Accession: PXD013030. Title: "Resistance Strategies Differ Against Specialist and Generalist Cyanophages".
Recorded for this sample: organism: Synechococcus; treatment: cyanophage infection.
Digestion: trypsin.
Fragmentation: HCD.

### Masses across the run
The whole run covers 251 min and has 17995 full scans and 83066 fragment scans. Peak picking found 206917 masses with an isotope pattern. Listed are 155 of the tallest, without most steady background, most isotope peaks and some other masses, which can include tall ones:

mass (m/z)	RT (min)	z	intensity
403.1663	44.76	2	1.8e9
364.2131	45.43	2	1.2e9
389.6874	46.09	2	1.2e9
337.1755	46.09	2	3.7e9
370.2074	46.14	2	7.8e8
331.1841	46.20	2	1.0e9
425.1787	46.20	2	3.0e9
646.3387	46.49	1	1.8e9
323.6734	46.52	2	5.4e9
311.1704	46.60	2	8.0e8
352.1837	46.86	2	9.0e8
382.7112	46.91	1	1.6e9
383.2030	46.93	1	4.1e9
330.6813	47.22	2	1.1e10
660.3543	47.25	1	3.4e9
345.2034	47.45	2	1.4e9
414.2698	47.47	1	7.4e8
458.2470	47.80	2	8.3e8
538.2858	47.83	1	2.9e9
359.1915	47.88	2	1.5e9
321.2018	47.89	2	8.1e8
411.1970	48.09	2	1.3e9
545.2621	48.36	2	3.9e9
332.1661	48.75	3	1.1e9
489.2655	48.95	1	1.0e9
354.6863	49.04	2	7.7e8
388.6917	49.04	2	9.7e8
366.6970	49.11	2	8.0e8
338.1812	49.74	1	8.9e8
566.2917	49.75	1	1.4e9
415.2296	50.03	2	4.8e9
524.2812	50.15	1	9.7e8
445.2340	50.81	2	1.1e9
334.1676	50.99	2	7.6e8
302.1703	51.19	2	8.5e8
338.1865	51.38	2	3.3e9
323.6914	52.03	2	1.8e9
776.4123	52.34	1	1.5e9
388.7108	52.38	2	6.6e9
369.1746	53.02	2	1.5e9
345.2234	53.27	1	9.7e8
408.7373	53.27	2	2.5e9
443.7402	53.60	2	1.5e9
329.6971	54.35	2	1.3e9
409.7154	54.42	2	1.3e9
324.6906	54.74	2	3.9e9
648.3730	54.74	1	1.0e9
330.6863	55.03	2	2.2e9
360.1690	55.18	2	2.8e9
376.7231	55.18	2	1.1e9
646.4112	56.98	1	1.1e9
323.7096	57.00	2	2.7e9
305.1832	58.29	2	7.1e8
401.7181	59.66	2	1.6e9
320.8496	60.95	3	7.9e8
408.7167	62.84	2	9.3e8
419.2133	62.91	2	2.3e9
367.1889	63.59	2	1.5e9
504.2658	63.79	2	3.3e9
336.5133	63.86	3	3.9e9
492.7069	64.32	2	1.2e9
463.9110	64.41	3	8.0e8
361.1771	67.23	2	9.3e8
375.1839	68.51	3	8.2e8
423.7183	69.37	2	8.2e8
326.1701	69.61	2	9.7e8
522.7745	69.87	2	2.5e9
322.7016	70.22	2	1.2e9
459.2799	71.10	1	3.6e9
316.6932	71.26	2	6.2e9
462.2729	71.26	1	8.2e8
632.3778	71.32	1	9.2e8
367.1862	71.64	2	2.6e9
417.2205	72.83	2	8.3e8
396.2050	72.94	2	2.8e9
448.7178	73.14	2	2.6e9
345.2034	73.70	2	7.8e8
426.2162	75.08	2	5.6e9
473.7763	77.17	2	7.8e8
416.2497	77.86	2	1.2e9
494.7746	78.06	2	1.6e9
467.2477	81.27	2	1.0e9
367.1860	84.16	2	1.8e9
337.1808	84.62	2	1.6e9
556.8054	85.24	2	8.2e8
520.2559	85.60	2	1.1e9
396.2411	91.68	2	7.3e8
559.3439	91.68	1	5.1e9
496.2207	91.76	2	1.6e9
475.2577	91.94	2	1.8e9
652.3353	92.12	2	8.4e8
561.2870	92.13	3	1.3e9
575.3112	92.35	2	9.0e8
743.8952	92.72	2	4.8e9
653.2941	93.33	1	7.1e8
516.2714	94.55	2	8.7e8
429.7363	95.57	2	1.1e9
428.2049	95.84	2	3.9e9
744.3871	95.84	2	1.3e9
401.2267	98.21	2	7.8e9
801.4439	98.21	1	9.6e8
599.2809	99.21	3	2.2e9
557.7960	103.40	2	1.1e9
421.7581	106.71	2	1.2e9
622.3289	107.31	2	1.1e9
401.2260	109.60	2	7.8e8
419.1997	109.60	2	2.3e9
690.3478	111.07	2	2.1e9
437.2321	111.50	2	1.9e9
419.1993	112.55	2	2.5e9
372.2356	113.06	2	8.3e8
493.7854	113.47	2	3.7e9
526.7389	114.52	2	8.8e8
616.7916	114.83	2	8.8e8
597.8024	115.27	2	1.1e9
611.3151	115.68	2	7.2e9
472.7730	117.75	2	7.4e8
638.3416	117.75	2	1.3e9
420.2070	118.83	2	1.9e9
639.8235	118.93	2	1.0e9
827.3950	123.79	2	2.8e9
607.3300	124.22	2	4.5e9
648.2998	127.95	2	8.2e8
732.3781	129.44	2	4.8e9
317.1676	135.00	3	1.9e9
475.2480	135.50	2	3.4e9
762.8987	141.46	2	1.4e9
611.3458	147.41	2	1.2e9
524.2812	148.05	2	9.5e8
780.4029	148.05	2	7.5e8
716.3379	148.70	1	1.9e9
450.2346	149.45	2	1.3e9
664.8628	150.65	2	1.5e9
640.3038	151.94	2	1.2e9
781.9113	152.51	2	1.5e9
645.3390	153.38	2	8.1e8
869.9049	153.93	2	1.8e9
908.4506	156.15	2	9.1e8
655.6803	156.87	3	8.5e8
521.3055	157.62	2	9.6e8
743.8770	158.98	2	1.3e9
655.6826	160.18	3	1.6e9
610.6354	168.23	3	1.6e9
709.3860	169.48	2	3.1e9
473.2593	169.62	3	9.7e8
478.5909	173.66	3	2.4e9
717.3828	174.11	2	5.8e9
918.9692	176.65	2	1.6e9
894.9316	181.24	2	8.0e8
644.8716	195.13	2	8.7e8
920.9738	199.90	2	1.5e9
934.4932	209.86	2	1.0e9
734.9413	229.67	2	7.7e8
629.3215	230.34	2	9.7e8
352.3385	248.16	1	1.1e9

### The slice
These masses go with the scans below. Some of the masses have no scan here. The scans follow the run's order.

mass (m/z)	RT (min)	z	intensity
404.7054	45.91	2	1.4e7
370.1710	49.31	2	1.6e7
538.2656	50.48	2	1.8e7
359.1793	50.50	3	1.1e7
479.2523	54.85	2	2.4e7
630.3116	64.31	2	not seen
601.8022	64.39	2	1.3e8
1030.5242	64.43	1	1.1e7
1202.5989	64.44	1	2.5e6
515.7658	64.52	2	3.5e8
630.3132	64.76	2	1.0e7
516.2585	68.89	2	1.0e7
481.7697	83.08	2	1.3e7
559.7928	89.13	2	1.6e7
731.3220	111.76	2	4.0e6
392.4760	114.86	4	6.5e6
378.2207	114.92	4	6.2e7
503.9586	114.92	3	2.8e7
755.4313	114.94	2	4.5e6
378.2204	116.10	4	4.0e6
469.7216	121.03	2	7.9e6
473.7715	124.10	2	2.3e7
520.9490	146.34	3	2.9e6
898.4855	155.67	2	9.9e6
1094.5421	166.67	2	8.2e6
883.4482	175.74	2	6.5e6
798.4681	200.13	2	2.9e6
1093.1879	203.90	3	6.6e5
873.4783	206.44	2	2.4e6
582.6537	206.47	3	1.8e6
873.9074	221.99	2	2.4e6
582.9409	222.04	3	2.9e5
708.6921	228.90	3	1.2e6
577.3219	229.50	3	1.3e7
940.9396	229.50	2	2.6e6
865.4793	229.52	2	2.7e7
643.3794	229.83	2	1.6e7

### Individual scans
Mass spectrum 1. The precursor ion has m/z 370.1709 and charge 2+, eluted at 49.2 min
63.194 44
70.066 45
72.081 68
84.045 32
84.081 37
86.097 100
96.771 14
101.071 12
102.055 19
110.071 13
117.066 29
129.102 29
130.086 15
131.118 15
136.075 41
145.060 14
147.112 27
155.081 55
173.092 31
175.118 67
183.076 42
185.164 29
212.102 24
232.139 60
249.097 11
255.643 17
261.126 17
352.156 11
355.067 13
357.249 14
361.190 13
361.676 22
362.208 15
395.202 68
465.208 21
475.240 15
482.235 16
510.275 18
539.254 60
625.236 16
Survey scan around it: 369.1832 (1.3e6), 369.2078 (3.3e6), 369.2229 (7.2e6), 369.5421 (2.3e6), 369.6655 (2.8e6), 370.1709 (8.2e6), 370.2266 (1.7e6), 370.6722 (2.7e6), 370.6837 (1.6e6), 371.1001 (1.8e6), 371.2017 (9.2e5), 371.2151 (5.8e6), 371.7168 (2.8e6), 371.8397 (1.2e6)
Likeliest peptide: EAGSYGR, very strong, 99%
Peaks accounted for:
mz,ion
84.05,immonium E-H2O
102.06,a1
136.08,immonium Y
173.09,a2
175.12,y1
183.08,b2-H2O
232.14,y2
261.13,y5-H2O^2
395.20,y3
465.21,y4-NH3
482.24,y4
539.25,y5

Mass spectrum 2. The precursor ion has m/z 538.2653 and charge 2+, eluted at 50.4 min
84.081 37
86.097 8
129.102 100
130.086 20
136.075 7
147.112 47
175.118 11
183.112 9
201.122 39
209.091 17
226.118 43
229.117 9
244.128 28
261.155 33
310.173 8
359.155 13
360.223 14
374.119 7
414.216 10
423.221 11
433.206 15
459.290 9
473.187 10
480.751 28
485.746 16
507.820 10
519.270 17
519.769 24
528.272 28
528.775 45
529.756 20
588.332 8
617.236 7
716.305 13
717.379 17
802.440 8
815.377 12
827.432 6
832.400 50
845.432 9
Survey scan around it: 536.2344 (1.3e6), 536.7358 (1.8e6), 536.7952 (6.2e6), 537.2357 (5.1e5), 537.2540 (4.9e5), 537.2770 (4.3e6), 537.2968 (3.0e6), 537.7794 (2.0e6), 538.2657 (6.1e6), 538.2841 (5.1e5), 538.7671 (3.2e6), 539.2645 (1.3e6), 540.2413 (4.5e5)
Likeliest peptide: DKDEEVVNK, very strong, 99%
Peaks accounted for:
mz,ion
84.08,immonium K-NH3
129.10,y1-H2O
130.09,y1-NH3
147.11,y1
201.12,internal-EV-CO
226.12,b2-H2O
229.12,internal-EV
244.13,b2
261.16,y2
359.16,b3
360.22,y3
374.12,internal-DEE
459.29,y4
473.19,internal-DEEV
480.75,y8^2
529.76,prec-NH3^2
588.33,y5
617.24,b5
716.31,b6
717.38,y6
815.38,b7
832.40,y7

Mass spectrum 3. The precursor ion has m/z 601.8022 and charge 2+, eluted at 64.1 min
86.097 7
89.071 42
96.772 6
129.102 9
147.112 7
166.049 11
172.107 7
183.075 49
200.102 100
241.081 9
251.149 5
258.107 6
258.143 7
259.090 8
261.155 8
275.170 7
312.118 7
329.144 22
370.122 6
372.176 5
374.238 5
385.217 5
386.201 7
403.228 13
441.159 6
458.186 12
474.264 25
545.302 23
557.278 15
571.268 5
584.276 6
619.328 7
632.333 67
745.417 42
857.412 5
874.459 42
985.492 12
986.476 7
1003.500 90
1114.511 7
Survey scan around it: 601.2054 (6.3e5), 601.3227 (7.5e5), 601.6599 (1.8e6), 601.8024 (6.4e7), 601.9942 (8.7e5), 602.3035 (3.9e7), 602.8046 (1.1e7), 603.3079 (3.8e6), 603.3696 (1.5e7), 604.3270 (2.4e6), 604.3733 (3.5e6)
Likeliest peptide: AQEELSAAQQK, very strong, 99%
Peaks accounted for:
mz,ion
86.10,immonium L/I
129.10,y1-H2O
147.11,y1
172.11,a2
183.08,b2-NH3
200.10,b2
241.08,internal-EE-H2O
258.11,internal-QE
258.14,y2-NH3
259.09,internal-EE
275.17,y2
312.12,b3-NH3
329.14,b3
372.18,internal-EEL
385.22,y3-H2O
386.20,y3-NH3
403.23,y3
441.16,b4-NH3
458.19,b4
474.26,y4
545.30,y5
557.28,y10-H2O^2
571.27,b5
632.33,y6
745.42,y7
874.46,y8
985.49,y9-H2O
986.48,y9-NH3
1003.50,y9

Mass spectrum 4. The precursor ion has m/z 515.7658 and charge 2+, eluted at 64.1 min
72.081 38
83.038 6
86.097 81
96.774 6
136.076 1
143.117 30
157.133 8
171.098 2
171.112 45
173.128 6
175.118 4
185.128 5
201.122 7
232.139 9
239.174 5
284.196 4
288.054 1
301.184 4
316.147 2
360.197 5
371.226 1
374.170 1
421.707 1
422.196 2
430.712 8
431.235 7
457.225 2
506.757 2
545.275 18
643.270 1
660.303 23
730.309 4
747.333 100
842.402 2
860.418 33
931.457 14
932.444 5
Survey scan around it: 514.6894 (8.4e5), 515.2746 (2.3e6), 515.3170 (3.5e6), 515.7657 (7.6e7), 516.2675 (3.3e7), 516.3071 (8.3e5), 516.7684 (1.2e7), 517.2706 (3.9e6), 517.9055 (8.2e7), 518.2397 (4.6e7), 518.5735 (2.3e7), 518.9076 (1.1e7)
Likeliest peptide: VAISDNAQGR, very strong, 99%
Peaks accounted for:
mz,ion
72.08,immonium V
86.10,immonium L/I
143.12,a2
157.13,internal-AI-CO
171.11,b2
173.13,internal-IS-CO
175.12,y1
185.13,internal-AI
201.12,internal-IS
232.14,y2
284.20,b3
316.15,internal-ISD
360.20,y3
371.23,b4
374.17,y7^2
421.71,y8-H2O^2
422.20,y8-NH3^2
430.71,y8^2
431.24,y4
457.23,y9-H2O^2
506.76,prec-H2O^2
545.28,y5
643.27,y6-NH3
660.30,y6
730.31,y7-NH3
747.33,y7
842.40,y8-H2O
860.42,y8
931.46,y9

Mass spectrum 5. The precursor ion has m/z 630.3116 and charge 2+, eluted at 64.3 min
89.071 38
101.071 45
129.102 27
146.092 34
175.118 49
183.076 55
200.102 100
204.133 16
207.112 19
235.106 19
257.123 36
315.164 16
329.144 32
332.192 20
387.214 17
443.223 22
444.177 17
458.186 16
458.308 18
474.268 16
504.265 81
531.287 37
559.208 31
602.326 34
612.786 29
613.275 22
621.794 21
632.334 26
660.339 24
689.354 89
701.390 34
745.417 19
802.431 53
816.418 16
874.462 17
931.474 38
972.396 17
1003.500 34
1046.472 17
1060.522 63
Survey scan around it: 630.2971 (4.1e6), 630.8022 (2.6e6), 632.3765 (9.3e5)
Likeliest peptide: not identified

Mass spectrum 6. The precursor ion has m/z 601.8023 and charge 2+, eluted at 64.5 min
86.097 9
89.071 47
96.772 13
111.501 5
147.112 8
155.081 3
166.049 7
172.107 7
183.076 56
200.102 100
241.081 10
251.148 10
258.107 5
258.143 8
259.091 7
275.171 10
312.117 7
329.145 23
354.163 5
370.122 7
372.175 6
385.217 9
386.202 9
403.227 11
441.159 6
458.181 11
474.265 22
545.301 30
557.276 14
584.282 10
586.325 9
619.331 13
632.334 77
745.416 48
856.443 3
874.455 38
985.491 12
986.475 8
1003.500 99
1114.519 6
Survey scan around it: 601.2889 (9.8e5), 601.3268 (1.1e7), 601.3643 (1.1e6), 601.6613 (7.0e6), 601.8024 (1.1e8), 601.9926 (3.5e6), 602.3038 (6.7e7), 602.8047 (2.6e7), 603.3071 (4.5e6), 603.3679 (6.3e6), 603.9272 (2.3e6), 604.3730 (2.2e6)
Same precursor as scan 3 and at about the same time. The peaks in common include scan 3's y2, y3, y4, y5, y6, y7, y8 and y9.
Likeliest peptide: AQEELSAAQQK, very strong, 99%
Peaks accounted for:
mz,ion
86.10,immonium L/I
147.11,y1
172.11,a2
183.08,b2-NH3
200.10,b2
241.08,internal-EE-H2O
258.11,internal-QE
258.14,y2-NH3
259.09,internal-EE
275.17,y2
312.12,b3-NH3
329.15,b3
354.16,internal-EEL-H2O
372.18,internal-EEL
385.22,y3-H2O
386.20,y3-NH3
403.23,y3
441.16,b4-NH3
458.18,b4
474.27,y4
545.30,y5
557.28,y10-H2O^2
632.33,y6
745.42,y7
856.44,y8-H2O
874.46,y8
985.49,y9-H2O
986.48,y9-NH3
1003.50,y9

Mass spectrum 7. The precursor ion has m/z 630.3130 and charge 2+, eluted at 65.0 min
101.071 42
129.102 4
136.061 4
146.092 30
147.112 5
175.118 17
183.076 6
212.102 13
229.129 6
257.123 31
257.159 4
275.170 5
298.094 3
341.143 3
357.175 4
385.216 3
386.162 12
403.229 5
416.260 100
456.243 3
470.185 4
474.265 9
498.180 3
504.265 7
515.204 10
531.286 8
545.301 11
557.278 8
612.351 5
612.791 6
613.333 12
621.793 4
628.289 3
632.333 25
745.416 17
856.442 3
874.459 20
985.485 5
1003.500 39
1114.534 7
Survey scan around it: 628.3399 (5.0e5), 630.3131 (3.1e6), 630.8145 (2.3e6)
Compared with scan 6, this peptide measures about 57.02 Da heavier. The peaks in common include scan 6's y2, y3, y4, y5, y6, y7, y8 and y9. Shifted by that mass: that scan's b2 to 257.12, b3 to 386.16, b4 to 515.20.
Likeliest peptide: [Carbamidomethyl]-AQEELSAAQQK, moderate, 70%
Peaks accounted for:
mz,ion
101.07,a1
129.10,y1-H2O
147.11,y1
229.13,a2
257.12,b2
257.16,y2-H2O
275.17,y2
385.22,y3-H2O
386.16,b3
403.23,y3
474.27,y4
498.18,b4-NH3
515.20,b4
545.30,y5
557.28,y10-H2O^2
621.79,prec-NH3^2
628.29,b5
632.33,y6
745.42,y7
856.44,y8-H2O
874.46,y8
985.49,y9-H2O
1003.50,y9
1114.53,y10-NH3

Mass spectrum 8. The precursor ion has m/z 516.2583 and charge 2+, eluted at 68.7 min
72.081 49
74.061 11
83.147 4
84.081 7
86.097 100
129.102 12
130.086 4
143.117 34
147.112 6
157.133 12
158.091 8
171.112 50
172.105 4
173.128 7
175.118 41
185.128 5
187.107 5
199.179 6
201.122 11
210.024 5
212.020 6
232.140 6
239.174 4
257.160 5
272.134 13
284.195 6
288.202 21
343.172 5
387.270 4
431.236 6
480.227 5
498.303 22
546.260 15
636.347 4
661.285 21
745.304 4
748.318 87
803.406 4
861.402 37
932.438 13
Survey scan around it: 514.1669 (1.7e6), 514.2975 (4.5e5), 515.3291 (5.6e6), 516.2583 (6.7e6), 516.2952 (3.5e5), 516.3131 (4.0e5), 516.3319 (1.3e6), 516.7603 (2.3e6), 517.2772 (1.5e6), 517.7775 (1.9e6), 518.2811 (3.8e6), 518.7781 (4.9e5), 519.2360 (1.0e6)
Compared with scan 4, this peptide measures about 0.98 Da heavier. Recurring here: scan 4's b2, b3, y1, y2 and y4. Moved by the same mass: that scan's y5 to 546.26, y6 to 661.29, y7 to 748.32, y8 to 861.40, y9 to 932.44.
Likeliest peptide: VAISDN[Deamidated]AQGR, very strong, 98%
Peaks accounted for:
mz,ion
72.08,immonium V
86.10,immonium L/I
143.12,a2
157.13,internal-AI-CO
158.09,y1-NH3
171.11,b2
173.13,internal-IS-CO
175.12,y1
185.13,internal-AI
201.12,internal-IS
232.14,y2
284.20,b3
343.17,y3-NH3
431.24,y4
546.26,y5
661.29,y6
748.32,y7
861.40,y8
932.44,y9

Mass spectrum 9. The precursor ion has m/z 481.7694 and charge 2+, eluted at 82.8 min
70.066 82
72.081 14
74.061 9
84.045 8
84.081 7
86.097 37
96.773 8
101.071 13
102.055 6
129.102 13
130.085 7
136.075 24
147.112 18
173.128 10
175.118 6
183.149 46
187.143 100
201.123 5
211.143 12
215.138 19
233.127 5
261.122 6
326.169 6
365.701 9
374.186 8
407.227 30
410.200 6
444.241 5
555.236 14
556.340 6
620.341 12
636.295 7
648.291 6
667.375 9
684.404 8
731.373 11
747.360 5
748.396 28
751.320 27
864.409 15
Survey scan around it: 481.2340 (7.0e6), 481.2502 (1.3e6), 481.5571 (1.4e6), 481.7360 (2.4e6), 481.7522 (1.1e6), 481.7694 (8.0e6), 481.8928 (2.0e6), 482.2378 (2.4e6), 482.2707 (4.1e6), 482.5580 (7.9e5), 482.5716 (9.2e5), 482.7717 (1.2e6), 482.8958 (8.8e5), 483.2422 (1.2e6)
Likeliest peptide: TIQAM[Oxidation]AALK, strong, 90%
Peaks accounted for:
mz,ion
74.06,a1
84.05,immonium Q-NH3
84.08,immonium K-NH3
86.10,immonium L/I
101.07,immonium Q
129.10,y1-H2O
130.09,y1-NH3
147.11,y1
187.14,a2
215.14,b2
326.17,b3-NH3
620.34,y6
684.40,y7-CH4SO
731.37,y7-NH3
748.40,y7

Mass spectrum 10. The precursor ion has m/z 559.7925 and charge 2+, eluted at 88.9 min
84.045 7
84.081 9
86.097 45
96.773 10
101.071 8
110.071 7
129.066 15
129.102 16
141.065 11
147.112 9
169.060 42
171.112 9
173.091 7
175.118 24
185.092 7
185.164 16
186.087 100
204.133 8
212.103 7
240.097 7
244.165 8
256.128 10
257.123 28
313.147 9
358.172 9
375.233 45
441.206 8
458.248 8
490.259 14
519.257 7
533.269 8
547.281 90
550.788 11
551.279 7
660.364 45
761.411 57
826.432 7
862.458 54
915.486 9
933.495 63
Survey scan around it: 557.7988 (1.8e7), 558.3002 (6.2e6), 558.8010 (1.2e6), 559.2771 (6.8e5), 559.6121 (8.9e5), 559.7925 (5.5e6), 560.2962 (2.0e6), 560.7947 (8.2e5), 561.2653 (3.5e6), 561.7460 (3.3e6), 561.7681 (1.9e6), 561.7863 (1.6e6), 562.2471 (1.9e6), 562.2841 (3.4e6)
Likeliest peptide: GQATTLGN[Deamidated]SLR, very strong, 99%
Peaks accounted for:
mz,ion
84.05,immonium Q-NH3
86.10,immonium L/I
101.07,immonium Q
169.06,b2-NH3
171.11,internal-LG
173.09,internal-AT
175.12,y1
186.09,b2
240.10,b3-NH3
257.12,b3
358.17,b4
375.23,y3
441.21,b5-H2O
458.25,y9-H2O^2
490.26,y4
547.28,y5
550.79,prec-H2O^2
551.28,prec-NH3^2
660.36,y6
761.41,y7
862.46,y8
915.49,y9-H2O
933.50,y9

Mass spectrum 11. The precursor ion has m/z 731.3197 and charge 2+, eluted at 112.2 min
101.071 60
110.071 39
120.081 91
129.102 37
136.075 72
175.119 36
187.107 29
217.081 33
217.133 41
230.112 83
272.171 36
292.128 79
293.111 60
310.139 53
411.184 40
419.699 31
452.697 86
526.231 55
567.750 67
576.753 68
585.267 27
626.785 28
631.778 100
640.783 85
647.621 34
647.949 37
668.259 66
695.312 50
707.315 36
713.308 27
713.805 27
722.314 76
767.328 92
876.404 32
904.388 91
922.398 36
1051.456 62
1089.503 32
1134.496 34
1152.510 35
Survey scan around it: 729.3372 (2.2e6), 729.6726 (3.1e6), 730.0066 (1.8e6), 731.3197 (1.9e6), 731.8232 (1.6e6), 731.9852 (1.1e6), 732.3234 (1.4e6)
Likeliest peptide: DEQSHAVHFTQY, very strong, 99%
Peaks accounted for:
mz,ion
101.07,immonium Q
110.07,immonium H
120.08,immonium F
136.08,immonium Y
217.08,a2
230.11,internal-TQ
292.13,y2-H2O
293.11,y2-NH3
310.14,y2
411.18,y3
452.70,b8^2
526.23,b9^2
567.75,b10-H2O^2
576.75,b10^2
631.78,b11-H2O^2
640.78,b11^2
668.26,b6
695.31,y5
722.31,prec-H2O^2
767.33,b7
904.39,b8
1051.46,b9
1089.50,y9
1134.50,b10-H2O
1152.51,b10

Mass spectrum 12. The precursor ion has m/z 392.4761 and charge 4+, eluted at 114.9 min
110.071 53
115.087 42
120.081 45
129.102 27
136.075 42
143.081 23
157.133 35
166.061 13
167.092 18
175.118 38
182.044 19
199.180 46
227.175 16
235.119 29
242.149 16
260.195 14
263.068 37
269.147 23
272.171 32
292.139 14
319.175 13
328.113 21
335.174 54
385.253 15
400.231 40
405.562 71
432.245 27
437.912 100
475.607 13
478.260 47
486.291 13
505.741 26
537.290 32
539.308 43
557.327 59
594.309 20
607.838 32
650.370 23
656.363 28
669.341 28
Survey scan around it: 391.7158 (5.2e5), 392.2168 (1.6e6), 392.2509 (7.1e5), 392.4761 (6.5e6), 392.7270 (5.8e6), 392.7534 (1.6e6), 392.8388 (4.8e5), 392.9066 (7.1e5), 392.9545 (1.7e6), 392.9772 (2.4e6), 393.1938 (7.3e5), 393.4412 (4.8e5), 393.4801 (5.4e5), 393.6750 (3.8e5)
Likeliest peptide: no peptide assigned

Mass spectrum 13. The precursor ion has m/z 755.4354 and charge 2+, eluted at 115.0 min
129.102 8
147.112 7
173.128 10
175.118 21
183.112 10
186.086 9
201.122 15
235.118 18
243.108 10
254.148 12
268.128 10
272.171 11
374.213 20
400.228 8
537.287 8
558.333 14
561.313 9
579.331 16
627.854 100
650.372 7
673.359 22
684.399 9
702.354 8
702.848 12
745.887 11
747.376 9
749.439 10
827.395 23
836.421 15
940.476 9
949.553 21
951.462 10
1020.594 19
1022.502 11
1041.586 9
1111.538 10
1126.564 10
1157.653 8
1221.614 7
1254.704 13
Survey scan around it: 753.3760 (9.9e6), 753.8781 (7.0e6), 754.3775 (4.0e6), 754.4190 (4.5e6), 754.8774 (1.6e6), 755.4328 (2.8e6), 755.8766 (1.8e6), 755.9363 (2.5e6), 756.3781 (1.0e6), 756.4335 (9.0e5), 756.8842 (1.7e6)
Likeliest peptide: AALPHASIVLHQPR, very strong, 99%
Peaks accounted for:
mz,ion
173.13,internal-SI-CO
175.12,y1
183.11,internal-SI-H2O
201.12,internal-SI
235.12,internal-PH
272.17,y2
400.23,y3
537.29,y4
561.31,b6
579.33,y10^2
627.85,y11^2
650.37,y5
684.40,y12^2
749.44,y6
949.55,y8
1020.59,y9
1157.65,y10
1254.70,y11

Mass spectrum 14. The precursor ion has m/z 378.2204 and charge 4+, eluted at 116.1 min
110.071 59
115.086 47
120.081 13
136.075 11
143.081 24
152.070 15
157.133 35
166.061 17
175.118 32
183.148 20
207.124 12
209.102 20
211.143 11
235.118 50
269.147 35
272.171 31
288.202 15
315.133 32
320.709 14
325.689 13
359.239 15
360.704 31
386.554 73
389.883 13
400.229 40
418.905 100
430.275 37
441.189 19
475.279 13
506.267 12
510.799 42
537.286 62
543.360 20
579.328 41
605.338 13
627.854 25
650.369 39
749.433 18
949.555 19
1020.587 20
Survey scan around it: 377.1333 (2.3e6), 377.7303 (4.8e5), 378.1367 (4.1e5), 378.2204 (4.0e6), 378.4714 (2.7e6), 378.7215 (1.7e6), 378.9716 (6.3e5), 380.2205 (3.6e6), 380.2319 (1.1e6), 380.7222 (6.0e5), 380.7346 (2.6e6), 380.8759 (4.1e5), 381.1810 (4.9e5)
Same neutral mass as scan 13, at another charge. Shared peaks include that scan's y3, y4, y5, y6, y8, y9, y10^2 and y11^2.
Likeliest peptide: AALPHASIVLHQPR, very strong, 99%
Peaks accounted for:
mz,ion
110.07,immonium H
115.09,a2
143.08,b2
175.12,y1
183.15,internal-LP-CO
207.12,internal-PH-CO
209.10,internal-HA
211.14,internal-LP
235.12,internal-PH
269.15,y4^2
272.17,y2
325.69,y5^2
386.55,y10^3
400.23,y3
418.91,y11^3
475.28,y8^2
506.27,internal-PHASI
510.80,y9^2
537.29,y4
579.33,y10^2
605.34,internal-PHASIV
627.85,y11^2
650.37,y5
749.43,y6
949.56,y8
1020.59,y9

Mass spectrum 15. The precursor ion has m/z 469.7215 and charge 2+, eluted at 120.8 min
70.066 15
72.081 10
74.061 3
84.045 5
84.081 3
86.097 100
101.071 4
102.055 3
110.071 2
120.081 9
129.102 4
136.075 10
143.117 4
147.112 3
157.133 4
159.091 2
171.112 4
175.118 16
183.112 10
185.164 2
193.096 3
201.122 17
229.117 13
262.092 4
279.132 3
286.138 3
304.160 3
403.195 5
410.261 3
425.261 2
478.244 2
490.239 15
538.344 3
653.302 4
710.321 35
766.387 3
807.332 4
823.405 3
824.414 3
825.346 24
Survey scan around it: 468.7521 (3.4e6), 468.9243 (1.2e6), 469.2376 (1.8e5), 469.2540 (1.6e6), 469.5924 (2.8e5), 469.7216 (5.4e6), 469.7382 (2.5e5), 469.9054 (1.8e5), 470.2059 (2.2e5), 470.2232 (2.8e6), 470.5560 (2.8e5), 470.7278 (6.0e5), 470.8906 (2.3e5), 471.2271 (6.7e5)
Likeliest peptide: LDGYWER, weak, 50%; alternatively IDGYWER, weak, 50%
Peaks accounted for (best match):
mz,ion
84.05,immonium E-H2O
86.10,immonium L/I
102.06,immonium E
136.08,immonium Y
159.09,immonium W
175.12,y1
201.12,a2
229.12,b2
286.14,b3
304.16,y2
490.24,y3
653.30,y4
710.32,y5
807.33,y6-H2O
825.35,y6

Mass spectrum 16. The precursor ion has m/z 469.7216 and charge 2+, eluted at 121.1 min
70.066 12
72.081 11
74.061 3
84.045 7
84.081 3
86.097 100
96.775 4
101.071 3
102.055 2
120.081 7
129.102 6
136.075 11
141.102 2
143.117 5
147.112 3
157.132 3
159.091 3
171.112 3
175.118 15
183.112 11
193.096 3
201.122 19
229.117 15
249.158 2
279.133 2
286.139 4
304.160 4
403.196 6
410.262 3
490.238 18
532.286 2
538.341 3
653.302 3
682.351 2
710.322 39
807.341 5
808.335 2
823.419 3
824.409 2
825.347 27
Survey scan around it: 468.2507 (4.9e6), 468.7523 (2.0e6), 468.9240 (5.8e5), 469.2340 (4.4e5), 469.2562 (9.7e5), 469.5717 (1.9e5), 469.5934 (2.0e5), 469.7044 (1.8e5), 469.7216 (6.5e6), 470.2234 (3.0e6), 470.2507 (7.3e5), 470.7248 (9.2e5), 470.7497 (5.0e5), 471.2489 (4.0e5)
Likeliest peptide: LDGYWER, weak, 50%; alternatively IDGYWER, weak, 50%
Peaks accounted for (best match):
mz,ion
84.05,immonium E-H2O
86.10,immonium L/I
102.06,immonium E
136.08,immonium Y
159.09,immonium W
175.12,y1
201.12,a2
229.12,b2
286.14,b3
304.16,y2
490.24,y3
653.30,y4
710.32,y5
807.34,y6-H2O
825.35,y6

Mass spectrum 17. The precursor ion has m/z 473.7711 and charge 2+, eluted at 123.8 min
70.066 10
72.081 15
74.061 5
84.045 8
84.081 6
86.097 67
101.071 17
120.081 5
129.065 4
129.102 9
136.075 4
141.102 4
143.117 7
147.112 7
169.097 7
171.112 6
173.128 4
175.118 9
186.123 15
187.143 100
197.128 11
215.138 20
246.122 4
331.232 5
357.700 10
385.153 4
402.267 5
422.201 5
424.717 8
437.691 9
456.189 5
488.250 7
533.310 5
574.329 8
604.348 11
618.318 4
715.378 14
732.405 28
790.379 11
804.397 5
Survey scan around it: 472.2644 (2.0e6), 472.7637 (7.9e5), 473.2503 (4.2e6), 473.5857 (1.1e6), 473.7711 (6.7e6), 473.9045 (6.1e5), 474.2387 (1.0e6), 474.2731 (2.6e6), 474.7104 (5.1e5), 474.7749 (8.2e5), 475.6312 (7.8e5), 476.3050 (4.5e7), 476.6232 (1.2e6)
Compared with scan 9, the neutral mass is about 16.00 Da lighter. Shared peaks include that scan's b2 and y1. Shifted by that mass: that scan's y6 to 604.35, y7 to 732.41.
Likeliest peptide: TIQAMAALK, very strong, 99%
Peaks accounted for:
mz,ion
74.06,a1
84.05,immonium Q-NH3
84.08,immonium K-NH3
86.10,immonium L/I
101.07,immonium Q
129.10,y1-H2O
147.11,y1
187.14,a2
197.13,b2-H2O
215.14,b2
331.23,y3
402.27,y4
533.31,y5
604.35,y6
715.38,y7-NH3
732.41,y7

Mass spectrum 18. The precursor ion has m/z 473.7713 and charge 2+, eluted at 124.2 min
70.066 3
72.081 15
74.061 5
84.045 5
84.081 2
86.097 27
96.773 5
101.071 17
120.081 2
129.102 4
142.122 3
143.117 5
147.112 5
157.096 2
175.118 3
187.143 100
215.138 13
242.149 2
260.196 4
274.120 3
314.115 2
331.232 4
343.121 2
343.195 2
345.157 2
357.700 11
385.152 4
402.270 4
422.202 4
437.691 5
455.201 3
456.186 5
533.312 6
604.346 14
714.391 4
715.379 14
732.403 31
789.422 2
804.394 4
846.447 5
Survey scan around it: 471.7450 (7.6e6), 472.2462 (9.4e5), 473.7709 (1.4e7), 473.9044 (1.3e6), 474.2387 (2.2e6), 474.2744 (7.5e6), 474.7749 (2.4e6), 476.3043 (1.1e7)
The same precursor as scan 17 and at about the same time. Recurring here: that scan's b2, y1, y3, y4, y5, y6 and y7.
Likeliest peptide: TIQAMAALK, very strong, 99%
Peaks accounted for:
mz,ion
74.06,a1
84.05,immonium Q-NH3
84.08,immonium K-NH3
86.10,immonium L/I
101.07,immonium Q
129.10,y1-H2O
147.11,y1
187.14,a2
215.14,b2
242.15,internal-IQ
260.20,y2
274.12,internal-AMA
331.23,y3
343.20,b3
345.16,internal-AMAA
402.27,y4
533.31,y5
604.35,y6
715.38,y7-NH3
732.40,y7

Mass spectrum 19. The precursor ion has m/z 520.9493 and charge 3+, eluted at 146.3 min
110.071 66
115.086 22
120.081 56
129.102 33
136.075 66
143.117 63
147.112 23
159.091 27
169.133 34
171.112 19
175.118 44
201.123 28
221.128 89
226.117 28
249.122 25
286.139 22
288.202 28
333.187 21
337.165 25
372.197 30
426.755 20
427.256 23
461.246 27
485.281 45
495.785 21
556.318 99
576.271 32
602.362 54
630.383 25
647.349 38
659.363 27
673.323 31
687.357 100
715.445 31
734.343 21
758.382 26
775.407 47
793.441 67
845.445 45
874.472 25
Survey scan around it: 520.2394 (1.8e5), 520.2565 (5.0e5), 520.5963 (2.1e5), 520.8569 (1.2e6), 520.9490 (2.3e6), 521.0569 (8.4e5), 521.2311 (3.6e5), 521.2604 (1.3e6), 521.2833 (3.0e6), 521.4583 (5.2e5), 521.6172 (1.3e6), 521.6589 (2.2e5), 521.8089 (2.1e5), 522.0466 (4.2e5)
Likeliest peptide: RSQLAMVQTNWVK, very strong, 99%
Peaks accounted for:
mz,ion
129.10,y1-H2O
147.11,y1
159.09,immonium W
372.20,b3
485.28,b4
556.32,b5
647.35,y5
659.36,a6
687.36,b6
758.38,y6-NH3
775.41,y6
874.47,y7

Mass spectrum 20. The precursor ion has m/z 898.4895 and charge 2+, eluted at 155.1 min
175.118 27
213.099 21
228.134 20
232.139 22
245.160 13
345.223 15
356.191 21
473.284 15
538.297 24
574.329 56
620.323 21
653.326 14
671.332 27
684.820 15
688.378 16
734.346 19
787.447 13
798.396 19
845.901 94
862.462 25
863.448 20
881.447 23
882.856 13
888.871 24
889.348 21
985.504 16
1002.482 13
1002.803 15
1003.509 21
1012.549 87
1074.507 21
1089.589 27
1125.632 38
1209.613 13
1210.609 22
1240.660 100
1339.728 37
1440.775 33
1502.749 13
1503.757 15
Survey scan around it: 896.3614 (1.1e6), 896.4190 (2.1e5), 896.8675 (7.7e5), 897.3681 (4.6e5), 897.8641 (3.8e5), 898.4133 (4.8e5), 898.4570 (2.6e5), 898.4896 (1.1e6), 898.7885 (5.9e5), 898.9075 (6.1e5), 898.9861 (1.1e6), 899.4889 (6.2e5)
Likeliest peptide: LGGQTVDLNPQVTQLGR, very strong, 99%
Peaks accounted for:
mz,ion
175.12,y1
228.13,b3
232.14,y2
345.22,y3
356.19,b4
473.28,y4
538.30,b6-H2O
574.33,y5
653.33,b7-H2O
671.33,b7
1012.55,y9
1125.63,y10
1240.66,y11
1339.73,y12
1440.78,y13

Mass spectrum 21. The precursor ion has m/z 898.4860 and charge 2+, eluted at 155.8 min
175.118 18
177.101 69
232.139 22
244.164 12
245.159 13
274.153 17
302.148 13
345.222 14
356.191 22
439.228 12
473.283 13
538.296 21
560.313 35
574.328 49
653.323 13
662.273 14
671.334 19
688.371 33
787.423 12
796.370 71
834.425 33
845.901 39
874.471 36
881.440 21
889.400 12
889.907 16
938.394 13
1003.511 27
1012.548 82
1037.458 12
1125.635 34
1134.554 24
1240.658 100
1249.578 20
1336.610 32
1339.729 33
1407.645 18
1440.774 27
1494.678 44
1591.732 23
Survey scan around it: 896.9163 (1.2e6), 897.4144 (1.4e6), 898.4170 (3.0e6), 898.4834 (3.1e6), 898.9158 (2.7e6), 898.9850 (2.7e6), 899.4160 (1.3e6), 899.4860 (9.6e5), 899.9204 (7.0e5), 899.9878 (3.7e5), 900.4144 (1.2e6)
Same precursor as scan 20. Recurring here: scan 20's y3, y4, y5, y9, y10, y11, y12 and y13.
Likeliest peptide: LGGQTVDLNPQVTQLGR, very strong, 99%
Peaks accounted for:
mz,ion
175.12,y1
232.14,y2
345.22,y3
356.19,b4
439.23,b5-H2O
473.28,y4
538.30,b6-H2O
574.33,y5
653.32,b7-H2O
671.33,b7
881.44,b9-NH3
1012.55,y9
1125.64,y10
1240.66,y11
1339.73,y12
1440.77,y13

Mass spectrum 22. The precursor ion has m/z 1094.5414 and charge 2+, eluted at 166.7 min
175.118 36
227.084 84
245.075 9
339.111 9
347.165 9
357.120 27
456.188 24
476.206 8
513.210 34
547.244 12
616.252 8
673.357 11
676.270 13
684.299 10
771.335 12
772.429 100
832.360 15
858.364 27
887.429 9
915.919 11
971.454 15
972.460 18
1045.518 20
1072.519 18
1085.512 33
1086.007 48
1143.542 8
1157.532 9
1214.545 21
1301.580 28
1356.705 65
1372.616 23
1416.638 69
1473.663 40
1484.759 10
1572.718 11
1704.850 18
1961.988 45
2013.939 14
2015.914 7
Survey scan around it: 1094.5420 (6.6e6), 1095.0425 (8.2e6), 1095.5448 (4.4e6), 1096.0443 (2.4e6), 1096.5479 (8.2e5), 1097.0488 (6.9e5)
Likeliest peptide: unknown

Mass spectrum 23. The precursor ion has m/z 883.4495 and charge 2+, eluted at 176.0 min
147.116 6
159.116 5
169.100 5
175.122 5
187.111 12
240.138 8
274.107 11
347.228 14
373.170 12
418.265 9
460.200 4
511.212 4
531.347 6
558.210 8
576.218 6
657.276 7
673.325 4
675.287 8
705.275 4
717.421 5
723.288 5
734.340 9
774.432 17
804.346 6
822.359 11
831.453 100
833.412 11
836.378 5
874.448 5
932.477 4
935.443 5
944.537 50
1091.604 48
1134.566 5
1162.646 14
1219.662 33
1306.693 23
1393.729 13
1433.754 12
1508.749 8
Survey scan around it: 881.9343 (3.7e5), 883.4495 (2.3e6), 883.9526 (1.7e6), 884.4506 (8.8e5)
Likeliest peptide: VSADSSGAFIGGGELASLK, very strong, 99%
Peaks accounted for:
mz,ion
347.23,y3
373.17,b4
418.27,y4
460.20,b5
531.35,y5
657.28,b8-H2O
675.29,b8
774.43,y8
804.35,b9-H2O
822.36,b9
831.45,y9
874.45,prec-H2O^2
935.44,b10
944.54,y10
1091.60,y11
1162.65,y12
1219.66,y13
1306.69,y14
1393.73,y15
1508.75,y16

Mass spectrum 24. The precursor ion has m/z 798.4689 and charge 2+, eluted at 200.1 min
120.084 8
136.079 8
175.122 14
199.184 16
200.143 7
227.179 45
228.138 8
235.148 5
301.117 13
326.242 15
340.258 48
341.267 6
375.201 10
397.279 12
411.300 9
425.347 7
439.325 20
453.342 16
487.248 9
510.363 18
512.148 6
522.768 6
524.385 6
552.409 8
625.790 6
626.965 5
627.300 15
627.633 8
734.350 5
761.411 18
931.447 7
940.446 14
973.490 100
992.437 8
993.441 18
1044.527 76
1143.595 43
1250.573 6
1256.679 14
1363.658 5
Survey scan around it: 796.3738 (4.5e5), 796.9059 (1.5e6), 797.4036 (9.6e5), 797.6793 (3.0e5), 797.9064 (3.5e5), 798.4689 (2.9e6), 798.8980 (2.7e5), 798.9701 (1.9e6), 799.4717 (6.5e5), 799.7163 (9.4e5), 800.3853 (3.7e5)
Likeliest peptide: LLLLVAPDGVSTLER, very strong, 99%
Peaks accounted for:
mz,ion
326.24,internal-LLV
340.26,b3
397.28,internal-LLVA
425.35,a4
439.33,internal-LLLV
453.34,b4
487.25,y9^2
522.77,y10^2
552.41,b5
761.41,y7
973.49,y9
1044.53,y10
1143.60,y11
1256.68,y12

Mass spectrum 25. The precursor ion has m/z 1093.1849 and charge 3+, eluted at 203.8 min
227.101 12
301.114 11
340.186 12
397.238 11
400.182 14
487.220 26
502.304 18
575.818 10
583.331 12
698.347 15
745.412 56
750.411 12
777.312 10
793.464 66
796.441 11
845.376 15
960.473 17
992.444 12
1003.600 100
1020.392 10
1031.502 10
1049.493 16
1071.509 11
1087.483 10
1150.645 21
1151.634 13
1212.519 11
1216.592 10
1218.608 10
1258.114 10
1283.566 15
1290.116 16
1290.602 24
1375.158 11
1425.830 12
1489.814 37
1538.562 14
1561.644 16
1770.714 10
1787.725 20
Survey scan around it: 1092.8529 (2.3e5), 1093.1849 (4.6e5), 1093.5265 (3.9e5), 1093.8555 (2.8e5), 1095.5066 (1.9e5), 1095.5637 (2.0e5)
Likeliest peptide: VGAGDQGIM[Oxidation]FGYAC[Carbamidomethyl]DETPELM[Oxidation]PLPISLAHR, strong, 90%
Peaks accounted for:
mz,ion
227.10,internal-PE
301.11,internal-GDQ
340.19,internal-PEL
397.24,y7^2
400.18,b5
487.22,internal-PELM[Oxidation]
502.30,y9^2
575.82,y10^2
583.33,y5
698.35,b8
745.41,y13^2
793.46,y7
845.38,b9
992.44,b10
1003.60,y9
1150.65,y10
1212.52,b12
1283.57,b13
1290.60,y22^2
1489.81,y13
1770.71,b17-H2O

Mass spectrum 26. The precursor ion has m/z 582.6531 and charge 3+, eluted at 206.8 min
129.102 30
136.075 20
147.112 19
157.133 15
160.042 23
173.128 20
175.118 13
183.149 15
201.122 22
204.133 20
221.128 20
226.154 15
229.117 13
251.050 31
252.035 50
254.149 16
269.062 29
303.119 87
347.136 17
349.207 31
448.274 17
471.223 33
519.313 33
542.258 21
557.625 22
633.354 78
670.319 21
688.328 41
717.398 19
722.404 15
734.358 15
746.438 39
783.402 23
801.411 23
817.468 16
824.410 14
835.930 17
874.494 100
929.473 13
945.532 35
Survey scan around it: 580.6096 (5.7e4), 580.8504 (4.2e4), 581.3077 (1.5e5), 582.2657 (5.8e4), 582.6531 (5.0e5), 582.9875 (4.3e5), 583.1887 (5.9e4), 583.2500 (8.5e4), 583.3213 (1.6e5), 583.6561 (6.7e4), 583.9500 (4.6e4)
Likeliest peptide: EVLM[Oxidation]AQIAGAINAVTTK, very strong, 99%
Peaks accounted for:
mz,ion
129.10,y1-H2O
147.11,y1
201.12,a2
229.12,b2
347.14,internal-M[Oxidation]AQ
349.21,y3
448.27,y4
471.22,b4-H2O
519.31,y5
542.26,b5-H2O
633.35,y6
670.32,b6-H2O
688.33,b6
746.44,y7
783.40,b7-H2O
801.41,b7
817.47,y8
874.49,y9
929.47,b9
945.53,y10

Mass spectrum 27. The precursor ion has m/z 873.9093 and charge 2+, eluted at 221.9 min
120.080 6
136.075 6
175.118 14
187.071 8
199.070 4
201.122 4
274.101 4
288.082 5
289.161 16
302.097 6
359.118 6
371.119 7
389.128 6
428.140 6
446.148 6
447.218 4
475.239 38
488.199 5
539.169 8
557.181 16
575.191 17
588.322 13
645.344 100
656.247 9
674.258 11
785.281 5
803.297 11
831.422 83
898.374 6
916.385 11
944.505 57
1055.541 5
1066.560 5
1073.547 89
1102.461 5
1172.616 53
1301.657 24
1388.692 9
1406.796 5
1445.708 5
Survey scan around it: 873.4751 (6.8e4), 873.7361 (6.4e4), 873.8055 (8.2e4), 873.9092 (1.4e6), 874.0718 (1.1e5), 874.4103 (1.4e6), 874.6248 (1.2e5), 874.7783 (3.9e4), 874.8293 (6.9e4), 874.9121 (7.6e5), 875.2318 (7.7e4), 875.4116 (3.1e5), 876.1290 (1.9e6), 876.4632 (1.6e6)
Likeliest peptide: ADDGSEVELWGLWNR, very strong, 99%
Peaks accounted for:
mz,ion
175.12,y1
187.07,b2
274.10,a3
288.08,internal-DDG
289.16,y2
302.10,b3
359.12,b4
389.13,internal-DGSE
428.14,b5-H2O
446.15,b5
475.24,y3
557.18,b6-H2O
575.19,b6
588.32,y4
645.34,y5
656.25,b7-H2O
674.26,b7
803.30,b8
831.42,y6
898.37,b9-H2O
916.39,b9
944.51,y7
1055.54,y8-H2O
1073.55,y8
1102.46,b10
1172.62,y9
1301.66,y10
1388.69,y11
1445.71,y12

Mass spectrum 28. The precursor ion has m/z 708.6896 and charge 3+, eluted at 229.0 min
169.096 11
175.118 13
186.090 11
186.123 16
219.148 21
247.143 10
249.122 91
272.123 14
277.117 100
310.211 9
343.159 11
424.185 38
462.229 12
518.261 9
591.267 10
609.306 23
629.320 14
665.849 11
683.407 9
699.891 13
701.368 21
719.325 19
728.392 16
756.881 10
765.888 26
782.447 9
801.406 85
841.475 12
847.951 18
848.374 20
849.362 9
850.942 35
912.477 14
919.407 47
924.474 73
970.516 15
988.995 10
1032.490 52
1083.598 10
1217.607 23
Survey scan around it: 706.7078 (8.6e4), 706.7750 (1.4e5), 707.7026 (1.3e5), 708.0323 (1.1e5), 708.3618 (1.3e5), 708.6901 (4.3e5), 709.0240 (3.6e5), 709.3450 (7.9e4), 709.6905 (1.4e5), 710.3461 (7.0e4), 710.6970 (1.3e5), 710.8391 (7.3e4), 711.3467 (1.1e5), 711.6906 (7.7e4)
Likeliest peptide: FEFVAEAIK[Carbamidomethyl]LAEQETGER, strong, 90%
Peaks accounted for:
mz,ion
175.12,y1
219.15,internal-FV-CO
247.14,internal-FV
249.12,a2
272.12,internal-AEA
277.12,b2
424.19,b3
462.23,y4
591.27,y5
609.31,y10^2
665.85,y11^2
701.37,y12^2
719.33,y6
756.88,y13-H2O^2
765.89,y13^2
801.41,y14^2
848.37,y7
850.94,y15^2
919.41,y8
924.47,y16^2
989.00,y17^2
1032.49,y9
1217.61,y10

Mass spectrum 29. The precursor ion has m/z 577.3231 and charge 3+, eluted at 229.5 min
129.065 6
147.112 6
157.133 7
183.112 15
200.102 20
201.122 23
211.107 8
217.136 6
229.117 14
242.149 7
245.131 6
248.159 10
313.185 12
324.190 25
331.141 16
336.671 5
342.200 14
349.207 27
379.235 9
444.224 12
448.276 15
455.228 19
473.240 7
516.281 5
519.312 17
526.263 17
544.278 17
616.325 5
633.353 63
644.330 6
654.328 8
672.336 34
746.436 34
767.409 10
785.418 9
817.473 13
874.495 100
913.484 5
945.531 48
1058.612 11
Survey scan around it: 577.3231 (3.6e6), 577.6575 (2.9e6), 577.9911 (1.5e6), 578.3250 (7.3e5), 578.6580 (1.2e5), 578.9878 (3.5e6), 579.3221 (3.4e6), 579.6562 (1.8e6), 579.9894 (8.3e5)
Relative to scan 26, this peptide measures about 15.99 Da lighter. Shared peaks include that scan's y3, y4, y5, y6, y7, y8, y9 and y10. Shifted by that mass: scan 26's b6 to 672.34, b7 to 785.42, b9 to 913.48.
Likeliest peptide: EVLMAQIAGAINAVTTK, very strong, 99%
Peaks accounted for:
mz,ion
129.07,internal-AG
147.11,y1
200.10,internal-AQ
201.12,a2
211.11,b2-H2O
217.14,internal-LM-CO
229.12,b2
242.15,internal-QI
245.13,internal-LM
248.16,y2
313.19,internal-AQI
324.19,b3-H2O
331.14,internal-MAQ
342.20,b3
349.21,y3
444.22,internal-LMAQ
448.28,y4
455.23,b4-H2O
473.24,b4
516.28,a5
519.31,y5
526.26,b5-H2O
544.28,b5
616.33,y6-NH3
633.35,y6
654.33,b6-H2O
672.34,b6
746.44,y7
767.41,b7-H2O
785.42,b7
817.47,y8
874.50,y9
913.48,b9
945.53,y10
1058.61,y11

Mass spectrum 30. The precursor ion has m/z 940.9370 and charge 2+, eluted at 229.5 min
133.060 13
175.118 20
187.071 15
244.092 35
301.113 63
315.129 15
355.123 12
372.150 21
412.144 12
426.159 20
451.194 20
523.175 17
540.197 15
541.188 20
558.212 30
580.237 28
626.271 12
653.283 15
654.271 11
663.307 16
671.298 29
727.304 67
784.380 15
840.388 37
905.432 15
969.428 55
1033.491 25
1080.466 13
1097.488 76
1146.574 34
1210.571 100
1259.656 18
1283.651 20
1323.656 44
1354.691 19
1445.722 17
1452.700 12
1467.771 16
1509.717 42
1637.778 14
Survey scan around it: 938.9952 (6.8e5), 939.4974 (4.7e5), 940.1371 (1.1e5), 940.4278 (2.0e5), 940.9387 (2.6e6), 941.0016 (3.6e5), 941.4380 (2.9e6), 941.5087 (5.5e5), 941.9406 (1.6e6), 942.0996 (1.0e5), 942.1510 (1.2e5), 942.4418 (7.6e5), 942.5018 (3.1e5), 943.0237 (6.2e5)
Likeliest peptide: DQGAGEILQEIFEM[Oxidation]ER, very strong, 99%
Peaks accounted for:
mz,ion
175.12,y1
187.07,internal-GE
244.09,b2
301.11,b3
315.13,internal-GAGE
355.12,b4-NH3
372.15,b4
412.14,b5-NH3
451.19,y3
540.20,b6-H2O
541.19,b6-NH3
558.21,b6
580.24,y4
653.28,b7-H2O
654.27,b7-NH3
663.31,y5-CH4SO
671.30,b7
727.30,y5
784.38,b8
840.39,y6
905.43,y7-CH4SO
969.43,y7
1033.49,y8-CH4SO
1080.47,y8-NH3
1097.49,y8
1146.57,y9-CH4SO
1210.57,y9
1259.66,y10-CH4SO
1323.66,y10
1445.72,y12-CH4SO
1452.70,y11
1509.72,y12
1637.78,y14

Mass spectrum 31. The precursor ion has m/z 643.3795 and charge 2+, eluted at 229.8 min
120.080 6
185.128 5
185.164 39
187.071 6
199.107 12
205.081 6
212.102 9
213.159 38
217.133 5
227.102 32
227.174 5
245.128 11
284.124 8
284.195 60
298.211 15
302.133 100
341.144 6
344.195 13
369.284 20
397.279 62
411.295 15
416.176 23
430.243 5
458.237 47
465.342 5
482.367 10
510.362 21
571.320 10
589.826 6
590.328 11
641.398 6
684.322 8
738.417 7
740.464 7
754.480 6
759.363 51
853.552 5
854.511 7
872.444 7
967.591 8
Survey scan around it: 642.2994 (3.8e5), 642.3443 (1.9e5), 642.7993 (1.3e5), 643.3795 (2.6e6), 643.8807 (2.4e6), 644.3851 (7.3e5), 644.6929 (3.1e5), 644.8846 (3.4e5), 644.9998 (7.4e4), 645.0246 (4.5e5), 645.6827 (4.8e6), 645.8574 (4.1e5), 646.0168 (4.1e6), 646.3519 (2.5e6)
Likeliest peptide: IIALLPFVNPEG as its M+3 isotope, very strong, 99%
Peaks accounted for:
mz,ion
120.08,immonium F
187.07,y2-H2O
205.08,y2
227.17,b2
284.12,y3-H2O
298.21,b3
302.13,y3
341.14,internal-NPE
344.20,internal-PFV
411.30,b4
416.18,y4
458.24,internal-PFVN
759.36,y7
872.44,y8

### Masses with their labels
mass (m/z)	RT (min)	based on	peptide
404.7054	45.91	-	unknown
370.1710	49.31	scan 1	EAGSYGR
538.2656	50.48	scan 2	DKDEEVVNK
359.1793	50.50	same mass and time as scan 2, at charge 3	DKDEEVVNK
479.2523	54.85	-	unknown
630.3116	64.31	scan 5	unknown
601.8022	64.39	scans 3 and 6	AQEELSAAQQK
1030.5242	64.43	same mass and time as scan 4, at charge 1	VAISDNAQGR
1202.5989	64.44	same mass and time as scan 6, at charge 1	AQEELSAAQQK
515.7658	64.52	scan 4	VAISDNAQGR
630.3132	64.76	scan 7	[Carbamidomethyl]-AQEELSAAQQK (uncertain)
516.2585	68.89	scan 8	VAISDN[Deamidated]AQGR
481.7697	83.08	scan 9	TIQAM[Oxidation]AALK
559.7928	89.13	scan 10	GQATTLGN[Deamidated]SLR
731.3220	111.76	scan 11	DEQSHAVHFTQY
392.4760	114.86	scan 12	unknown
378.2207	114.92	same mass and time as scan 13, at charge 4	AALPHASIVLHQPR
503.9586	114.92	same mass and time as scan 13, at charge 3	AALPHASIVLHQPR
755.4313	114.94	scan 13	AALPHASIVLHQPR
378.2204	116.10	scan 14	AALPHASIVLHQPR
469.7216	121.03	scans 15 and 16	LDGYWER (I or L uncertain)
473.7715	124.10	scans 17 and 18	TIQAMAALK
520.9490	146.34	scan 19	RSQLAMVQTNWVK
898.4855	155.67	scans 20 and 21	LGGQTVDLNPQVTQLGR
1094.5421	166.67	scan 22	unknown
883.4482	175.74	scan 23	VSADSSGAFIGGGELASLK
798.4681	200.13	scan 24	LLLLVAPDGVSTLER
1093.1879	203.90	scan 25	VGAGDQGIM[Oxidation]FGYAC[Carbamidomethyl]DETPELM[Oxidation]PLPISLAHR
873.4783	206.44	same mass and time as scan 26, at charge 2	EVLM[Oxidation]AQIAGAINAVTTK
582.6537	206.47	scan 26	EVLM[Oxidation]AQIAGAINAVTTK
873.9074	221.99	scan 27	ADDGSEVELWGLWNR
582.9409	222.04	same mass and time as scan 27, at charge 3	ADDGSEVELWGLWNR
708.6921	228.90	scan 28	FEFVAEAIK[Carbamidomethyl]LAEQETGER
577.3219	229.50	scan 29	EVLMAQIAGAINAVTTK
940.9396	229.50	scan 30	DQGAGEILQEIFEM[Oxidation]ER
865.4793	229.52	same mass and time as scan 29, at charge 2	EVLMAQIAGAINAVTTK
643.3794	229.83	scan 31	IIALLPFVNPEG as its M+3 isotope